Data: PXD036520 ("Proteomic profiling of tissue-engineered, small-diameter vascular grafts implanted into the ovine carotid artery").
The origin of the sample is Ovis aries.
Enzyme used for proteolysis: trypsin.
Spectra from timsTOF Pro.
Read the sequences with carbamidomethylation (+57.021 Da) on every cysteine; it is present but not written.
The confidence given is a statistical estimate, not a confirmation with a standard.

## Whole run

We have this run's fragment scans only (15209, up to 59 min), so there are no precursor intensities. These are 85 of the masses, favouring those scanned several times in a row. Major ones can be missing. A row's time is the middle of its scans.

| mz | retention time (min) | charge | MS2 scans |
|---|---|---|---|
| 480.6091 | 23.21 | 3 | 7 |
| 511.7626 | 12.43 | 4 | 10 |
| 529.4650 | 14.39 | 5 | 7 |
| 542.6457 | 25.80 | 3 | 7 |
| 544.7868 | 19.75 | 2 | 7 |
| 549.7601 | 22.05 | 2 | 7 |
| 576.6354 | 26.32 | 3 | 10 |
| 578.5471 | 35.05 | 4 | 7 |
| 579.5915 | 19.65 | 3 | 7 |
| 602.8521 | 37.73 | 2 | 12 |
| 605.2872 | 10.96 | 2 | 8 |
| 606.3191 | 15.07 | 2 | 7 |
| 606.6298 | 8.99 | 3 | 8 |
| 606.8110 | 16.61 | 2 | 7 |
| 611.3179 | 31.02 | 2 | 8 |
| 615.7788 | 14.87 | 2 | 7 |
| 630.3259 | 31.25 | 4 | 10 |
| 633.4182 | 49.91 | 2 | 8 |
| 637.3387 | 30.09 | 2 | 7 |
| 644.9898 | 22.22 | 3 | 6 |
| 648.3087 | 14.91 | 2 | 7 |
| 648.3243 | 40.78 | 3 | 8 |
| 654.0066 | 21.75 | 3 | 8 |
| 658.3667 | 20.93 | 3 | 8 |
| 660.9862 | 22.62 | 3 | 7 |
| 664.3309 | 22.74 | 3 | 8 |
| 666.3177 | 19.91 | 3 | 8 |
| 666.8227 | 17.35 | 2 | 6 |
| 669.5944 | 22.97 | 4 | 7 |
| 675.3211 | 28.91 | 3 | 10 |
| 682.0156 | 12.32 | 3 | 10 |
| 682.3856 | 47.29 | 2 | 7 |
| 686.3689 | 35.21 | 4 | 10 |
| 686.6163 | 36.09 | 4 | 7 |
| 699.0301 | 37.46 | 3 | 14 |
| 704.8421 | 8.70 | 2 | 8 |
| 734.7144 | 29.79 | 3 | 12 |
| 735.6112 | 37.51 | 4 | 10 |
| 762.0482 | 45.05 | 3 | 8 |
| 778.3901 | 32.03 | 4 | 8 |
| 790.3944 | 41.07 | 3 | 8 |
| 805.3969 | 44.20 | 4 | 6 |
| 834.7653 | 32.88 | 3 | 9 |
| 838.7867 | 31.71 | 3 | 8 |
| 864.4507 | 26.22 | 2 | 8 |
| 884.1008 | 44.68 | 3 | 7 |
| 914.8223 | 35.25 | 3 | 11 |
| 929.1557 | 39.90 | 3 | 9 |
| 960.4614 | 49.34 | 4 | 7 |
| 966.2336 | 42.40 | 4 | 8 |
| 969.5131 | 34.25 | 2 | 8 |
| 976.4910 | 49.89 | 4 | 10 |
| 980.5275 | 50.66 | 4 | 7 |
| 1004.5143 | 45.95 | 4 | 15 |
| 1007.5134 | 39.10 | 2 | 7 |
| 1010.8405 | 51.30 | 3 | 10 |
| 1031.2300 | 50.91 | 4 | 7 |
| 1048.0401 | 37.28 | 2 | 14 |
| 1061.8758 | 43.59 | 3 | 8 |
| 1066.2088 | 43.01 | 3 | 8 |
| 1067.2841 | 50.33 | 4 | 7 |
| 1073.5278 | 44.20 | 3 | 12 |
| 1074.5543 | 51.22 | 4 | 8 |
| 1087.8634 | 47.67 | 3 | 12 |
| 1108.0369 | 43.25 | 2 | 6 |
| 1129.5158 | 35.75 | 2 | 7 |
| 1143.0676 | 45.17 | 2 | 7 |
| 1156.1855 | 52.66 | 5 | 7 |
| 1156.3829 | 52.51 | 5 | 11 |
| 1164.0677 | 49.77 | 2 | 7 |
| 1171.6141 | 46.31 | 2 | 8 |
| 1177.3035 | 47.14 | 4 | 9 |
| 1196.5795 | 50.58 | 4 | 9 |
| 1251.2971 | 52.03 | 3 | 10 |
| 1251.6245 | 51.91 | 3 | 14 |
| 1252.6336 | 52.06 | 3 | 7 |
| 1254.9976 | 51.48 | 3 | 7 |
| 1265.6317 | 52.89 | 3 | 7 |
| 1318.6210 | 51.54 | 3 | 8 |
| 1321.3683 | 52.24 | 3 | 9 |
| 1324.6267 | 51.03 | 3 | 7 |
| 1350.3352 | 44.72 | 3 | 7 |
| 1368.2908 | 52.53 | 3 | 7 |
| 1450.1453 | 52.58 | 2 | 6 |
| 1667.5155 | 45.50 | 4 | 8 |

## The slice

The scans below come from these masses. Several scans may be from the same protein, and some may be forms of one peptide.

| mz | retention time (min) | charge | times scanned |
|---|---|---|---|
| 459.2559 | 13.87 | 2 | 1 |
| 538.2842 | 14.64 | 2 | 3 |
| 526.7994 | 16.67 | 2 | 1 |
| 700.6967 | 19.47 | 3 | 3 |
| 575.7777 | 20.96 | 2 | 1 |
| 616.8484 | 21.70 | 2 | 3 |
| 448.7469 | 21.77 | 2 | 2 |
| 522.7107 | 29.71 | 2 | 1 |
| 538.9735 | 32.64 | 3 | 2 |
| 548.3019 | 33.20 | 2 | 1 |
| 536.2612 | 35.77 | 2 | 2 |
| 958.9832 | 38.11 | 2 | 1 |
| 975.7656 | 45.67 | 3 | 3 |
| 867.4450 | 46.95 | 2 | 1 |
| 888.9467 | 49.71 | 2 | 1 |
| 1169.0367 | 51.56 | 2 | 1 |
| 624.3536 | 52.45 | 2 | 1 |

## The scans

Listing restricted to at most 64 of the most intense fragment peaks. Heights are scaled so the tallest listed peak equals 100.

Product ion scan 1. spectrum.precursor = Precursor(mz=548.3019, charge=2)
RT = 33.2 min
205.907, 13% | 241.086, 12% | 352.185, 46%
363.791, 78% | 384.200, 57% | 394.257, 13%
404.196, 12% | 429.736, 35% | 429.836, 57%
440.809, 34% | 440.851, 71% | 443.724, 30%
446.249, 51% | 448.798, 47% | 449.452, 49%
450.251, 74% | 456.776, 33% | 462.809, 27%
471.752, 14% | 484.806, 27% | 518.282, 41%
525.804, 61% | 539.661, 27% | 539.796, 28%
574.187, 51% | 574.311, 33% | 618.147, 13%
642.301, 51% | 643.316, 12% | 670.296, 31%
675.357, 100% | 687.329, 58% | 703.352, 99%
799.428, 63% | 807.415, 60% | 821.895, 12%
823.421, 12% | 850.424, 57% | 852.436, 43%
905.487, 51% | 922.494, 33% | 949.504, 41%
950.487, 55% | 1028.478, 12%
Fragment assignments: none made
Leading candidate: unidentified

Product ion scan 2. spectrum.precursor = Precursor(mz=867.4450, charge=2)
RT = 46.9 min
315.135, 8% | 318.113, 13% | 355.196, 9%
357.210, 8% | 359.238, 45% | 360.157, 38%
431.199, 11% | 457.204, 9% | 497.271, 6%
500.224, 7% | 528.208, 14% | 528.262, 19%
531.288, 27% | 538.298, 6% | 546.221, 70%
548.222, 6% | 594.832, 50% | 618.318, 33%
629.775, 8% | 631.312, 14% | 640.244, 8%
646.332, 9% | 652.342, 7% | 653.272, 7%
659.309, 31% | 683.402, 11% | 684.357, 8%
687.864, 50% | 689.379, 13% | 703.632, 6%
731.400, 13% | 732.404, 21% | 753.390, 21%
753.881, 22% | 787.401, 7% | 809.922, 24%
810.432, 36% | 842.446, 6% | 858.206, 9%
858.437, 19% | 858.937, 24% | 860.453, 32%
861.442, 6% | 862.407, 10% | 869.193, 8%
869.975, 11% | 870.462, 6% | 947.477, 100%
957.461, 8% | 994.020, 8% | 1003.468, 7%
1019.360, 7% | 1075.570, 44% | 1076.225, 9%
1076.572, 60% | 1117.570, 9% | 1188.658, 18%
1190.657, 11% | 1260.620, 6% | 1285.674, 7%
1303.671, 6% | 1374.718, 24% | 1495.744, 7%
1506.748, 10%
Fragment assignments: 359.238 y3, 531.288 y5, 618.318 y6, 731.400 y7, 860.453 y8, 947.477 y9, 1075.570 y10, 538.298 y10^2+, 1188.658 y11, 594.832 y11^2+, 1303.671 y12, 652.342 y12^2+, 1374.718 y13, 687.864 y13^2+, 753.390 y14^2+, 809.922 y15^2+, 360.157 b3, 431.199 b4, 546.221 b5, 659.309 b6, 787.401 b7, 1003.468 b9, 1260.620 b12, 842.446 y8-18, 1285.674 y12-18, 528.208 b5-18, 631.312 a6, 858.437 parent-18^2+, 858.937 parent-17^2+, 318.113 internal-MAD, 357.210 internal-DLK
Leading candidate: DLMADLKSELSGDLAR - almost certain

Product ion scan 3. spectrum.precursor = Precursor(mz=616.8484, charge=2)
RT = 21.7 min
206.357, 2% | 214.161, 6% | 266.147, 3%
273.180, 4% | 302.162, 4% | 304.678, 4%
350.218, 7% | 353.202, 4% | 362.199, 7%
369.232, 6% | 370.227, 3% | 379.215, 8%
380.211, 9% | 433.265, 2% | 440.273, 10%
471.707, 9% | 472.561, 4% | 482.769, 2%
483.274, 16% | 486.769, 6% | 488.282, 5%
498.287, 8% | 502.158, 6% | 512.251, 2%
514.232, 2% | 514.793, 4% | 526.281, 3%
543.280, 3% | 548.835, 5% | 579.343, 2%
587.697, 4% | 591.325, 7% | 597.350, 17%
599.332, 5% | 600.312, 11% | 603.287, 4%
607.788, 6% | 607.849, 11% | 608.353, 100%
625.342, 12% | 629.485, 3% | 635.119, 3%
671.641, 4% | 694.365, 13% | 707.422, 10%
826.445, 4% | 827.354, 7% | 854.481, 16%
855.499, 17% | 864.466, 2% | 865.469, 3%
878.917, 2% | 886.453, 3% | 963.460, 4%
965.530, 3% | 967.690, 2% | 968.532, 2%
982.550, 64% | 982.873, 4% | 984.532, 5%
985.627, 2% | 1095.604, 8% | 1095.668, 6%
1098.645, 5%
Fragment assignments: 608.353 y6, 304.678 y6^2+, 707.422 y7, 854.481 y8, 982.550 y9, 379.215 b3, 526.281 b4, 625.342 b5, 864.466 b8, 591.325 y6-17, 965.530 y9-17, 498.287 a4, 597.350 a5, 607.849 parent-18^2+
Leading candidate: HLQFVPAAPPR - almost certain

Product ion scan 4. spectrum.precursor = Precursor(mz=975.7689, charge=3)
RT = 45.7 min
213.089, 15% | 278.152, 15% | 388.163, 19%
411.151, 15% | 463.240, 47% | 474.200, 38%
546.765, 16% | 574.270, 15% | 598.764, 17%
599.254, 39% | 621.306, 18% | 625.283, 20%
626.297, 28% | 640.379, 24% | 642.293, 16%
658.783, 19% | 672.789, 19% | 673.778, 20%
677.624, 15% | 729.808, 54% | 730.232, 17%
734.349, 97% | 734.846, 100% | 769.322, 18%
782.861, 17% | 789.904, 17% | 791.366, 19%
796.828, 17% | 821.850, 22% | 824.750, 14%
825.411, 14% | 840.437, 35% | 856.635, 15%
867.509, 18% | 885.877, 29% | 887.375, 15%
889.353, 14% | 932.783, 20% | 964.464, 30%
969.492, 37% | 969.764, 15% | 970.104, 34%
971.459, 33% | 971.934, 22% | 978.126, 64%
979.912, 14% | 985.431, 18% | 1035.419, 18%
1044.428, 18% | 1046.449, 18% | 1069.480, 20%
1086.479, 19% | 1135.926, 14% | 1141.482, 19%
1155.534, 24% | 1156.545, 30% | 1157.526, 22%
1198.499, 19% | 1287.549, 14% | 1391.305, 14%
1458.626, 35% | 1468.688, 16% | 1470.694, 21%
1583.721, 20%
Fragment assignments: 278.152 y2, 463.240 y4, 626.297 y5, 840.437 y7, 1155.534 y10, 642.293 y11^2+, 734.349 y13^2+, 791.366 y14^2+, 985.431 b8, 599.254 b10^2+, 672.789 b11^2+, 1458.626 b12, 729.808 b12^2+, 821.850 b14^2+, 885.877 b15^2+, 782.861 y14-17^2+, 769.322 b13-18^2+, 1141.482 b20-18^2+, 969.764 parent-18^3+, 970.104 parent-17^3+, 474.200 internal-PDFN, 734.846 y13^2+ isotope, 1156.545 y10 isotope
Leading candidate: YRGSVCDFPDFNPSQDAETLYNAMK - highly likely

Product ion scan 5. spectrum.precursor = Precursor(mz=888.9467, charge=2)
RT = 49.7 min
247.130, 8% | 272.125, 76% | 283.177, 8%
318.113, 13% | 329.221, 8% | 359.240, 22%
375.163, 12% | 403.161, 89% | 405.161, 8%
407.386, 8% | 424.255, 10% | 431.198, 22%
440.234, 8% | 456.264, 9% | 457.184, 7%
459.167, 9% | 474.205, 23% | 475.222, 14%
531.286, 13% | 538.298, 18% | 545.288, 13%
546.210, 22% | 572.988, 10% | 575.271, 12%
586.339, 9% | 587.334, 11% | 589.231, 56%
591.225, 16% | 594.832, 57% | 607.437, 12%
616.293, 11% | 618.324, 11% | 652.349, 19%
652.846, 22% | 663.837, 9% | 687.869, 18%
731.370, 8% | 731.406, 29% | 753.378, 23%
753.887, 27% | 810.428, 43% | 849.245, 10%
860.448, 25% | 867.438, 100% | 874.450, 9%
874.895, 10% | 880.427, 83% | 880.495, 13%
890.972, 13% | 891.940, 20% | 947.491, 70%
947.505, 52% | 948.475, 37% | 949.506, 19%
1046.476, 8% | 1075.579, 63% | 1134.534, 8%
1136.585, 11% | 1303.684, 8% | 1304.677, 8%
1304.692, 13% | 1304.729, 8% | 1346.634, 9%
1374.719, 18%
Against scan 2, the neutral mass is about 43.00 Da heavier. Shared peaks include scan 2's y10, y10^2+, y11^2+, y12, y12^2+, y13, y13^2+ and y14^2+. Shifted by that mass: that scan's b3 to 403.161, b4 to 474.205, b5 to 589.231, b9 to 1046.476.
Fragment assignments: 359.240 y3, 531.286 y5, 618.324 y6, 731.406 y7, 860.448 y8, 947.491 y9, 1075.579 y10, 538.298 y10^2+, 594.832 y11^2+, 1303.684 y12, 652.349 y12^2+, 1374.719 y13, 687.869 y13^2+, 753.378 y14^2+, 272.125 b2, 403.161 b3, 474.205 b4, 589.231 b5, 1046.476 b9, 456.264 y4-18, 375.163 a3, 880.427 parent-17^2+, 318.113 internal-MAD, 329.221 internal-LKS, 431.198 internal-LMAD, 652.846 y12^2+ isotope, 1304.677 y12 isotope
Leading candidate: (carb)-DLMADLKSELSGDLAR - highly likely

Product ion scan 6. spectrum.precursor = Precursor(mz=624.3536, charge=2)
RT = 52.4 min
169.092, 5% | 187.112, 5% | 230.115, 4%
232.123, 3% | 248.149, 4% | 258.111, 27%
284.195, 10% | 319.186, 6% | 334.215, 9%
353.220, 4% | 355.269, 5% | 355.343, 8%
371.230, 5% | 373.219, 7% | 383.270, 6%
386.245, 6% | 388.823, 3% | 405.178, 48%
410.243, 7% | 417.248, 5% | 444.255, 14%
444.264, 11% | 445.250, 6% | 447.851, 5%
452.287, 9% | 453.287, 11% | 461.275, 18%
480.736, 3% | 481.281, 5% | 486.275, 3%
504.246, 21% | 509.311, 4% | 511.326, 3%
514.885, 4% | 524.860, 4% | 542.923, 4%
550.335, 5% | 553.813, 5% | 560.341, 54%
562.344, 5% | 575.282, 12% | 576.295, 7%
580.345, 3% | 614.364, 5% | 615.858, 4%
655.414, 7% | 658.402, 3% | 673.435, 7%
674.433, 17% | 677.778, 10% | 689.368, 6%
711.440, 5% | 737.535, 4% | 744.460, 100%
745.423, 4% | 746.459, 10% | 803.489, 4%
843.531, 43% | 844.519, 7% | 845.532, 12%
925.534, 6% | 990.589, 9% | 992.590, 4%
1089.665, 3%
Fragment assignments: 461.275 y4, 560.341 y5, 673.435 y6, 744.460 y7, 843.531 y8, 990.589 y9, 1089.665 y10, 258.111 b2, 405.178 b3, 504.246 b4, 575.282 b5, 655.414 y6-18, 230.115 a2, 284.195 internal-VAI, 417.248 internal-VFVA
Leading candidate: (carb)-DVFVAIVQSVK - highly likely

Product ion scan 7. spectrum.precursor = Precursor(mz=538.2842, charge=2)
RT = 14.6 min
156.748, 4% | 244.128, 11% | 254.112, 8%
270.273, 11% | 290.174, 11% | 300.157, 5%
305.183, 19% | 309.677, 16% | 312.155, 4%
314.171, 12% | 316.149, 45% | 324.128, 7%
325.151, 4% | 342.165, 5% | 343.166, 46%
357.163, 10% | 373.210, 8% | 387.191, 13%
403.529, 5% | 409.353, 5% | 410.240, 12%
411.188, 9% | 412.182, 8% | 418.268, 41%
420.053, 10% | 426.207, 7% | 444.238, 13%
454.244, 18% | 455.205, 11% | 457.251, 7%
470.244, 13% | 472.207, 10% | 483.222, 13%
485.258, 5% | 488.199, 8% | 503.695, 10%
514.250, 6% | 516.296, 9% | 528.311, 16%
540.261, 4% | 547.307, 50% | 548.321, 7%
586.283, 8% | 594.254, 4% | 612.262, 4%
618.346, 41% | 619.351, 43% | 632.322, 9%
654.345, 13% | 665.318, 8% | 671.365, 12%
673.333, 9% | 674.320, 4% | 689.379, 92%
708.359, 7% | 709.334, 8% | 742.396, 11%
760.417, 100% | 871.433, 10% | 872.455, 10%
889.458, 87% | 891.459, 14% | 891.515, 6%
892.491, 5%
Fragment assignments: 305.183 y3, 418.268 y4, 547.307 y5, 618.346 y6, 309.677 y6^2+, 689.379 y7, 760.417 y8, 889.458 y9, 316.149 b3, 387.191 b4, 671.365 y7-18, 742.396 y8-18, 300.157 internal-VEA, 314.171 internal-AEL
Leading candidate: SVEAAAELSAK - almost certain

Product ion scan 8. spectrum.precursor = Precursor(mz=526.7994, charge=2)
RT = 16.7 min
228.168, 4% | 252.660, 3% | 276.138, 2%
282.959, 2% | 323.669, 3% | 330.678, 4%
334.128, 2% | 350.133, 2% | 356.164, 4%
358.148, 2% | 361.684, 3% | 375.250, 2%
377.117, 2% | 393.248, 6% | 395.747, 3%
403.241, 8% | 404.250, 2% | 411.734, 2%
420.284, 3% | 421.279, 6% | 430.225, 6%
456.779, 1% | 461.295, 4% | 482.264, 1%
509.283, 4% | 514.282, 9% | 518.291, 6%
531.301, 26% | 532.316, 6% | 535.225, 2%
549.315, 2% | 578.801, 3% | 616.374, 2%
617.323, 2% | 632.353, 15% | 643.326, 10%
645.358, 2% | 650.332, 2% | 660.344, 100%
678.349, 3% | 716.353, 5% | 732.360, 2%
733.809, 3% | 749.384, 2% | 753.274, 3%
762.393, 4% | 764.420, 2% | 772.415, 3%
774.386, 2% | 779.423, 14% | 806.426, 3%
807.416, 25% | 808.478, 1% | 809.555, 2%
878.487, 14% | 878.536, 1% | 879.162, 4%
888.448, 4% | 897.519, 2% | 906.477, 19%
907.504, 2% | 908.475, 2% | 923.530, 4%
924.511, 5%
Fragment assignments: 393.248 y3, 403.241 b3, 531.301 b4, 660.344 b5, 330.678 b5^2+, 807.416 b6, 906.477 b7, 228.168 y2-18, 878.487 y7-18, 514.282 b4-17, 643.326 b5-17, 375.250 a3, 632.353 a5, 518.291 parent-17^2+
Leading candidate: RVFQEFVK - highly likely

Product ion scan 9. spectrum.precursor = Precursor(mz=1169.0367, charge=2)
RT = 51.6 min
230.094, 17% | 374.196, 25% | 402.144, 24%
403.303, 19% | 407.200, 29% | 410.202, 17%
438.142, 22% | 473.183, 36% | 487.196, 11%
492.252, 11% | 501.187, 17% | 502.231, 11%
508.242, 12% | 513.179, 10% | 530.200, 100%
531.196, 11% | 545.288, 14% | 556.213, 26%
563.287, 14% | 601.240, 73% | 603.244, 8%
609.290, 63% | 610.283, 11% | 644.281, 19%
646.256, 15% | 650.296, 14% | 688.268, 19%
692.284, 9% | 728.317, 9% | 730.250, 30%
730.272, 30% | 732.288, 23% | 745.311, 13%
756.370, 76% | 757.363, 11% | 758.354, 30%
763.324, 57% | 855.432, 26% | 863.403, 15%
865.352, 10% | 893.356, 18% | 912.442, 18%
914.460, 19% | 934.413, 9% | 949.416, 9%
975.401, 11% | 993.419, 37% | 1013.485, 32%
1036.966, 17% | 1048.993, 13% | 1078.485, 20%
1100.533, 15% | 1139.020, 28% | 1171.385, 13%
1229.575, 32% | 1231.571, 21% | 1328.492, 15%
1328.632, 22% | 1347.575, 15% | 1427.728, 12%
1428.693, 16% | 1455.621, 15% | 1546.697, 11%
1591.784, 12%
Fragment assignments: 407.200 y3, 508.242 y4, 609.290 y5, 756.370 y6, 855.432 y7, 912.442 y8, 1013.485 y9, 1100.533 y10, 1229.575 y11, 1328.632 y12, 487.196 b5
Leading candidate: WGDAGVEYMVESTGVFTTMEK - highly likely

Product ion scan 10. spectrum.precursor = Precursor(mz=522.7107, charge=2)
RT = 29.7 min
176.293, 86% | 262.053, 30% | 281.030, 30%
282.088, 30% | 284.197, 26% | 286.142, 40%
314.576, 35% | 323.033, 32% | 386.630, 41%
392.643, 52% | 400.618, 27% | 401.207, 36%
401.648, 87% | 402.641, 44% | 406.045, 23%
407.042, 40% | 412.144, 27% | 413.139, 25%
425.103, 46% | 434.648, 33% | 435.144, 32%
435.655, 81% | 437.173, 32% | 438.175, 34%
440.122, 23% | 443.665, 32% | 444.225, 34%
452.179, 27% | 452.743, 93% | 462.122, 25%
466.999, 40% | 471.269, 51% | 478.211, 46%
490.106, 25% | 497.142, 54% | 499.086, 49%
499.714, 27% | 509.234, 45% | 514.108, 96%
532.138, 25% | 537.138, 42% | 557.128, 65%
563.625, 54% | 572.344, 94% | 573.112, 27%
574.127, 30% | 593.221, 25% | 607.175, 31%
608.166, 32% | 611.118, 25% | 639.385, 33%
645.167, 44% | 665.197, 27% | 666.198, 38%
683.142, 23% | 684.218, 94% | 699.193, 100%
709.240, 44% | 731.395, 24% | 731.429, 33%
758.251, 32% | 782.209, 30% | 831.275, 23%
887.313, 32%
Fragment assignments: none made
Leading candidate: not identified

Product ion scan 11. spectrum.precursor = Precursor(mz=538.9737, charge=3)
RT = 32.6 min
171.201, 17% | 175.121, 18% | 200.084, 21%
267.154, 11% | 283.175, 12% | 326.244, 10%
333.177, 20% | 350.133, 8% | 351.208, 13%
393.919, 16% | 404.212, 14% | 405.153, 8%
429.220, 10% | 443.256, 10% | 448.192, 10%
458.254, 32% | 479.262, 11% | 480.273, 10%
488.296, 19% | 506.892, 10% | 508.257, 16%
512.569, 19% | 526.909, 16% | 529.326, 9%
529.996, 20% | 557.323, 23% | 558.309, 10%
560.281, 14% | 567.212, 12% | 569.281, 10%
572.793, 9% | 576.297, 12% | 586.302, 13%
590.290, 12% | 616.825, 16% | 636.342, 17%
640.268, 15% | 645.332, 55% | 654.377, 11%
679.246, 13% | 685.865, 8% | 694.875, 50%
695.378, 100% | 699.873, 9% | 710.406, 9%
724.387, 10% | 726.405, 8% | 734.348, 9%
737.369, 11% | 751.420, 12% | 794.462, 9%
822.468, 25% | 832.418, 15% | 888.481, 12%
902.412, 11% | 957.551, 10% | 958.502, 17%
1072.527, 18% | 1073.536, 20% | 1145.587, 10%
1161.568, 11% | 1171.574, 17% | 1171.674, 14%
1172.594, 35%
Fragment assignments: 333.177 y3, 404.212 y4, 832.418 y8, 560.281 y10^2+, 616.825 y11^2+, 645.332 y12^2+, 694.875 y13^2+, 751.420 y14^2+, 326.244 b3, 636.342 y12-18^2+, 685.865 y13-18^2+, 350.133 internal-YAD, 458.254 internal-GLMR
Leading candidate: LIVGLMRPPAYADAK - almost certain

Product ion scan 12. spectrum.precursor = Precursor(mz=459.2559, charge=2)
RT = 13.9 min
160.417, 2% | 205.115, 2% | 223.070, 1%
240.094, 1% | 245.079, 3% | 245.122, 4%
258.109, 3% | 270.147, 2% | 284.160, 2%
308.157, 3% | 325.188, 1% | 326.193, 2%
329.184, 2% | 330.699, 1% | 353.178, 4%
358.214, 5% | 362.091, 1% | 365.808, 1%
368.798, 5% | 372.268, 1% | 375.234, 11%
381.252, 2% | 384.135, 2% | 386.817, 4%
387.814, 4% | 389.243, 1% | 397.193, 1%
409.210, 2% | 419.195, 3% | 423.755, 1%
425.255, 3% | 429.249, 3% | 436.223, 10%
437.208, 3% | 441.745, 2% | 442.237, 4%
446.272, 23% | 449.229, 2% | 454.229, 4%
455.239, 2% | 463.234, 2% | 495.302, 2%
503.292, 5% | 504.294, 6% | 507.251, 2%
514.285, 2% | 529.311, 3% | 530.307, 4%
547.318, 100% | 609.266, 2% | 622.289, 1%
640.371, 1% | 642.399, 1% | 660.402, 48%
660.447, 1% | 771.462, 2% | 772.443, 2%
Fragment assignments: 375.234 y3, 446.272 y4, 547.318 y5, 660.402 y6, 258.109 b2, 245.122 y2-17, 429.249 y4-17, 529.311 y5-18, 353.178 b3-18, 454.229 b4-18
Leading candidate: EQITALSR - almost certain

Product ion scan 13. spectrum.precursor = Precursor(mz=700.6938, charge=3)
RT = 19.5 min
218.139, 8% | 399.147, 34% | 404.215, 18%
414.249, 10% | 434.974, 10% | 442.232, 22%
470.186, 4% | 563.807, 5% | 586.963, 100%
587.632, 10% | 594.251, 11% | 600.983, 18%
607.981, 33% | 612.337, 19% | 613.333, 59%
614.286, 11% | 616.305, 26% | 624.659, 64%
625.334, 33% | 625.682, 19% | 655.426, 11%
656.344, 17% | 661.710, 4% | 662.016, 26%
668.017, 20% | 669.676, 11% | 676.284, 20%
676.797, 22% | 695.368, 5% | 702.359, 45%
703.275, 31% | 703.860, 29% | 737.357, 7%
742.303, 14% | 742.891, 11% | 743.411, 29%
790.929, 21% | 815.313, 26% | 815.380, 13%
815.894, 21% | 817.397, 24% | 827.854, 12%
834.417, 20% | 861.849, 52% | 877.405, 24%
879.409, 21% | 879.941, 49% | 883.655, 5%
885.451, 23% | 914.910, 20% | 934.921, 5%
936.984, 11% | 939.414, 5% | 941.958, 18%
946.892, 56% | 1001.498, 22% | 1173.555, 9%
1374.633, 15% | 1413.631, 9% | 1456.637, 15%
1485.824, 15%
Fragment assignments: 404.215 y4, 616.305 y6, 877.405 y8, 815.894 y16^2+, 879.941 y17^2+, 586.963 y17^3+, 624.659 y18^3+, 612.337 b12^2+, 742.891 b14^2+, 941.958 b18^2+
Leading candidate: VELKGTVRPAGDFNPDADAK - highly likely

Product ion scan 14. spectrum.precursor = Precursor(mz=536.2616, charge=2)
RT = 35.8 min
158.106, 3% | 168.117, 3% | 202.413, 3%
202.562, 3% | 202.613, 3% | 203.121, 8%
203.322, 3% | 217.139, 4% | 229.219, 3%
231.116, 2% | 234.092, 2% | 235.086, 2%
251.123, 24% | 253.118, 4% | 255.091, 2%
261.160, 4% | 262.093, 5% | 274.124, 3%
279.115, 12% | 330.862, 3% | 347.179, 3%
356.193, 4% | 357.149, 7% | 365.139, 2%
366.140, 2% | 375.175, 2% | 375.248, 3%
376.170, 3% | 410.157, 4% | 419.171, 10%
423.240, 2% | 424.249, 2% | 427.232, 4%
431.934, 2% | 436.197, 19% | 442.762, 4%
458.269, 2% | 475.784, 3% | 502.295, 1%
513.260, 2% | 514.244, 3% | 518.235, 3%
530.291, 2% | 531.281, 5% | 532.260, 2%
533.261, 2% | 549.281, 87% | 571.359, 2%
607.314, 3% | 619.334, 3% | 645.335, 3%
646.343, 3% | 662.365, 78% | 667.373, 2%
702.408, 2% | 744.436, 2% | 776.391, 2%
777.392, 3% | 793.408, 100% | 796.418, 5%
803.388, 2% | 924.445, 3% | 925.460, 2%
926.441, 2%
Fragment assignments: 436.197 y3, 549.281 y4, 662.365 y5, 793.408 y6, 924.445 y7, 279.115 b2, 410.157 b3, 419.171 y3-17, 532.260 y4-17, 645.335 y5-17, 251.123 a2, 274.124 internal-LC, 376.170 internal-MMI
Leading candidate: FMMILCTR - almost certain

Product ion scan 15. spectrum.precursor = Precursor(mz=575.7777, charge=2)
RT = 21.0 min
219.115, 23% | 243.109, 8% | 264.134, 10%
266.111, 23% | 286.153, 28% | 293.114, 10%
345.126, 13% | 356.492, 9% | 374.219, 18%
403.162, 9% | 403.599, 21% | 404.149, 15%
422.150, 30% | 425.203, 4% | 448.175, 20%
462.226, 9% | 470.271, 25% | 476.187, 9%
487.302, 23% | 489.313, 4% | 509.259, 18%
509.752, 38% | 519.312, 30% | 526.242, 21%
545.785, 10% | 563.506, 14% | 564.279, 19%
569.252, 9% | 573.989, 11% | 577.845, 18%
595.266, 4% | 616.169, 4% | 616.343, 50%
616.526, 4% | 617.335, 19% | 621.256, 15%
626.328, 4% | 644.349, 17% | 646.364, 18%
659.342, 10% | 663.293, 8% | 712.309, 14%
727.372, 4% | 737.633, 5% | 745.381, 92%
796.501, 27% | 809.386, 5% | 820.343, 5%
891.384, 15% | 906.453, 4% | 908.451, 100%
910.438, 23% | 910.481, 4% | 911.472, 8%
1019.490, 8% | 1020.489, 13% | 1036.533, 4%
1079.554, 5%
Fragment assignments: 374.219 y3, 487.302 y4, 616.343 y5, 745.381 y6, 908.451 y7, 243.109 b2, 286.153 y2-17, 470.271 y4-17, 727.372 y6-18, 1019.490 y8-17, 509.752 y8-18^2+, 293.114 internal-YE
Leading candidate: NQYEEIAQR - almost certain

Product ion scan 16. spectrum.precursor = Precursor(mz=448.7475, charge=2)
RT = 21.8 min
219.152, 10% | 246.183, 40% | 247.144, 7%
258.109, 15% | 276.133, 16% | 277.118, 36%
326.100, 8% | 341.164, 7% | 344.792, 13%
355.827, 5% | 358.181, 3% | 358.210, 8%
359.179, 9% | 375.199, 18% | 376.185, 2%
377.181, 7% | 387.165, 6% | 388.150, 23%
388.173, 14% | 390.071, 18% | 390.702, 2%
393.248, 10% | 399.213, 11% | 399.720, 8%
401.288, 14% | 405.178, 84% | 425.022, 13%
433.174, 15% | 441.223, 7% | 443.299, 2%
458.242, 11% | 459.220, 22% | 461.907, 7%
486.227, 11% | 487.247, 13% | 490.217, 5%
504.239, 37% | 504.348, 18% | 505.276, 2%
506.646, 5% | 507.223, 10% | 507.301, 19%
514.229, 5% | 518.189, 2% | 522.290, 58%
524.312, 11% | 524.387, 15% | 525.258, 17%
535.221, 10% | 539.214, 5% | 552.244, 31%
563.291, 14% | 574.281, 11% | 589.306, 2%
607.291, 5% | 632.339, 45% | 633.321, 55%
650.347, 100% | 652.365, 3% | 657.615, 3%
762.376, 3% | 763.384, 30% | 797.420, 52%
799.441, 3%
Compared with scan 8, this peptide measures about 156.10 Da lighter. Shared peaks include scan 8's y3. Shifted by that mass: that scan's b3 to 247.144 (b2 here), b4 to 375.199 (b3 here), b5 to 504.239 (b4 here).
Fragment assignments: 246.183 y2, 393.248 y3, 522.290 y4, 650.347 y5, 797.420 y6, 399.213 y6^2+, 247.144 b2, 375.199 b3, 504.239 b4, 632.339 y5-18, 633.321 y5-17, 390.702 y6-17^2+, 358.181 b3-17, 486.227 b4-18, 219.152 a2, 258.109 internal-QE, 276.133 internal-FQ, 277.118 internal-EF, 376.185 internal-EFV, 387.165 internal-FQE-18, 405.178 internal-FQE, 552.244 internal-FQEF
Leading candidate: VFQEFVK - highly likely

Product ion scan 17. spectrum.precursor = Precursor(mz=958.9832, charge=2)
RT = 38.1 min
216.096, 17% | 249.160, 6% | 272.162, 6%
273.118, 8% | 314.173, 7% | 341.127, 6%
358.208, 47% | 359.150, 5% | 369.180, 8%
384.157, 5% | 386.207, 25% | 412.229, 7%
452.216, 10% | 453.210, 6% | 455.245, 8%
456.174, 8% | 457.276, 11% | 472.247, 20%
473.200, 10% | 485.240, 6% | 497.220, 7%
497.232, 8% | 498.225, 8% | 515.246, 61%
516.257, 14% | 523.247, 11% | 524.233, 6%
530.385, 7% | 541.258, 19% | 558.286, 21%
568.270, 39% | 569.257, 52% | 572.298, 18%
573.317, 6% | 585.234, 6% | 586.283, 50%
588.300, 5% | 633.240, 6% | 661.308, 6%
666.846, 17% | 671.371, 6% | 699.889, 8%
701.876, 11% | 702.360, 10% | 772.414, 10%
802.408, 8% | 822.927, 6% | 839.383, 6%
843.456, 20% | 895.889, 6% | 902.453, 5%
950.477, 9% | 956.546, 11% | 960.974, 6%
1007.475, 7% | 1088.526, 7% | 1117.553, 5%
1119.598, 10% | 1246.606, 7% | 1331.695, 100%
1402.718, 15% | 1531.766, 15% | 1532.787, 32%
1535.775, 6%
Fragment assignments: 358.208 y3, 457.276 y4, 572.298 y5, 671.371 y6, 772.414 y7, 843.456 y8, 956.546 y9, 1119.598 y10, 1331.695 y12, 1402.718 y13, 701.876 y13^2+, 1531.766 y14, 822.927 y15^2+, 216.096 b2, 273.118 b3, 386.207 b4, 515.246 b5, 586.283 b6, 1246.606 b12, 369.180 b4-17, 497.232 b5-18, 498.225 b5-17, 568.270 b6-18, 569.257 b6-17, 558.286 a6, 950.477 parent-17^2+, 272.162 internal-TGI, 314.173 internal-IEA
Leading candidate: NTGIEAPDYLATVDVNPK - almost certain

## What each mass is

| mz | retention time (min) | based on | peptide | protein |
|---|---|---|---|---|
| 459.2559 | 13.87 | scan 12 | EQITALSR | DAG1 |
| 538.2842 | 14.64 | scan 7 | SVEAAAELSAK | Uncharacterized protein (A0AC11DNY8) |
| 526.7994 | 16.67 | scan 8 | RVFQEFVK | ANXA6 |
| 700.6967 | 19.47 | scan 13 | VELKGTVRPAGDFNPDADAK | ANXA6 |
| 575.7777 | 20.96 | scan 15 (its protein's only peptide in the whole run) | NQYEEIAQR | IF rod domain-containing protein (A0A836D582) (rests on one peptide) |
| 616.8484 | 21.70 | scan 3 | HLQFVPAAPPR | DAG1 |
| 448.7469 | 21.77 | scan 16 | VFQEFVK | ANXA6 |
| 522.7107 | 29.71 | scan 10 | unassigned | - |
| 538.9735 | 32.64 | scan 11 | LIVGLMRPPAYADAK | ANXA6 |
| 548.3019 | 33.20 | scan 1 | unassigned | - |
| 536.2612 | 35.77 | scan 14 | FMMILCTR | ANXA6 |
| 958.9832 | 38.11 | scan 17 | NTGIEAPDYLATVDVNPK | SELENBP1 |
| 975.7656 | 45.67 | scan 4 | YRGSVCDFPDFNPSQDAETLYNAMK | ANXA6 |
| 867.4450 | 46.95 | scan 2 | DLMADLKSELSGDLAR | ANXA6 |
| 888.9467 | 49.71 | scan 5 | (carb)-DLMADLKSELSGDLAR | ANXA6 |
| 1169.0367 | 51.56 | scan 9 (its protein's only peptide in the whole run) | WGDAGVEYMVESTGVFTTMEK | Uncharacterized protein (A0AC11AUR5) (rests on one peptide) |
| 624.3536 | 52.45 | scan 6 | (carb)-DVFVAIVQSVK | ANXA6 |

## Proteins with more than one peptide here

- Scans 2, 4, 5, 6, 8, 11, 13, 14 and 16: 8 peptides of Annexin A6 (ANXA6, A0AC11BTE7). These scans cover residues 90-114, 165-179, 431-450, 492-507, 627-634, 641-648 and 668-678 of its 753 residues.
- Scans 3 and 12: 2 peptides of Dystroglycan 1 (DAG1, A0AC11DUB1). These scans cover residues 672-679 and 715-725 of its 895 residues.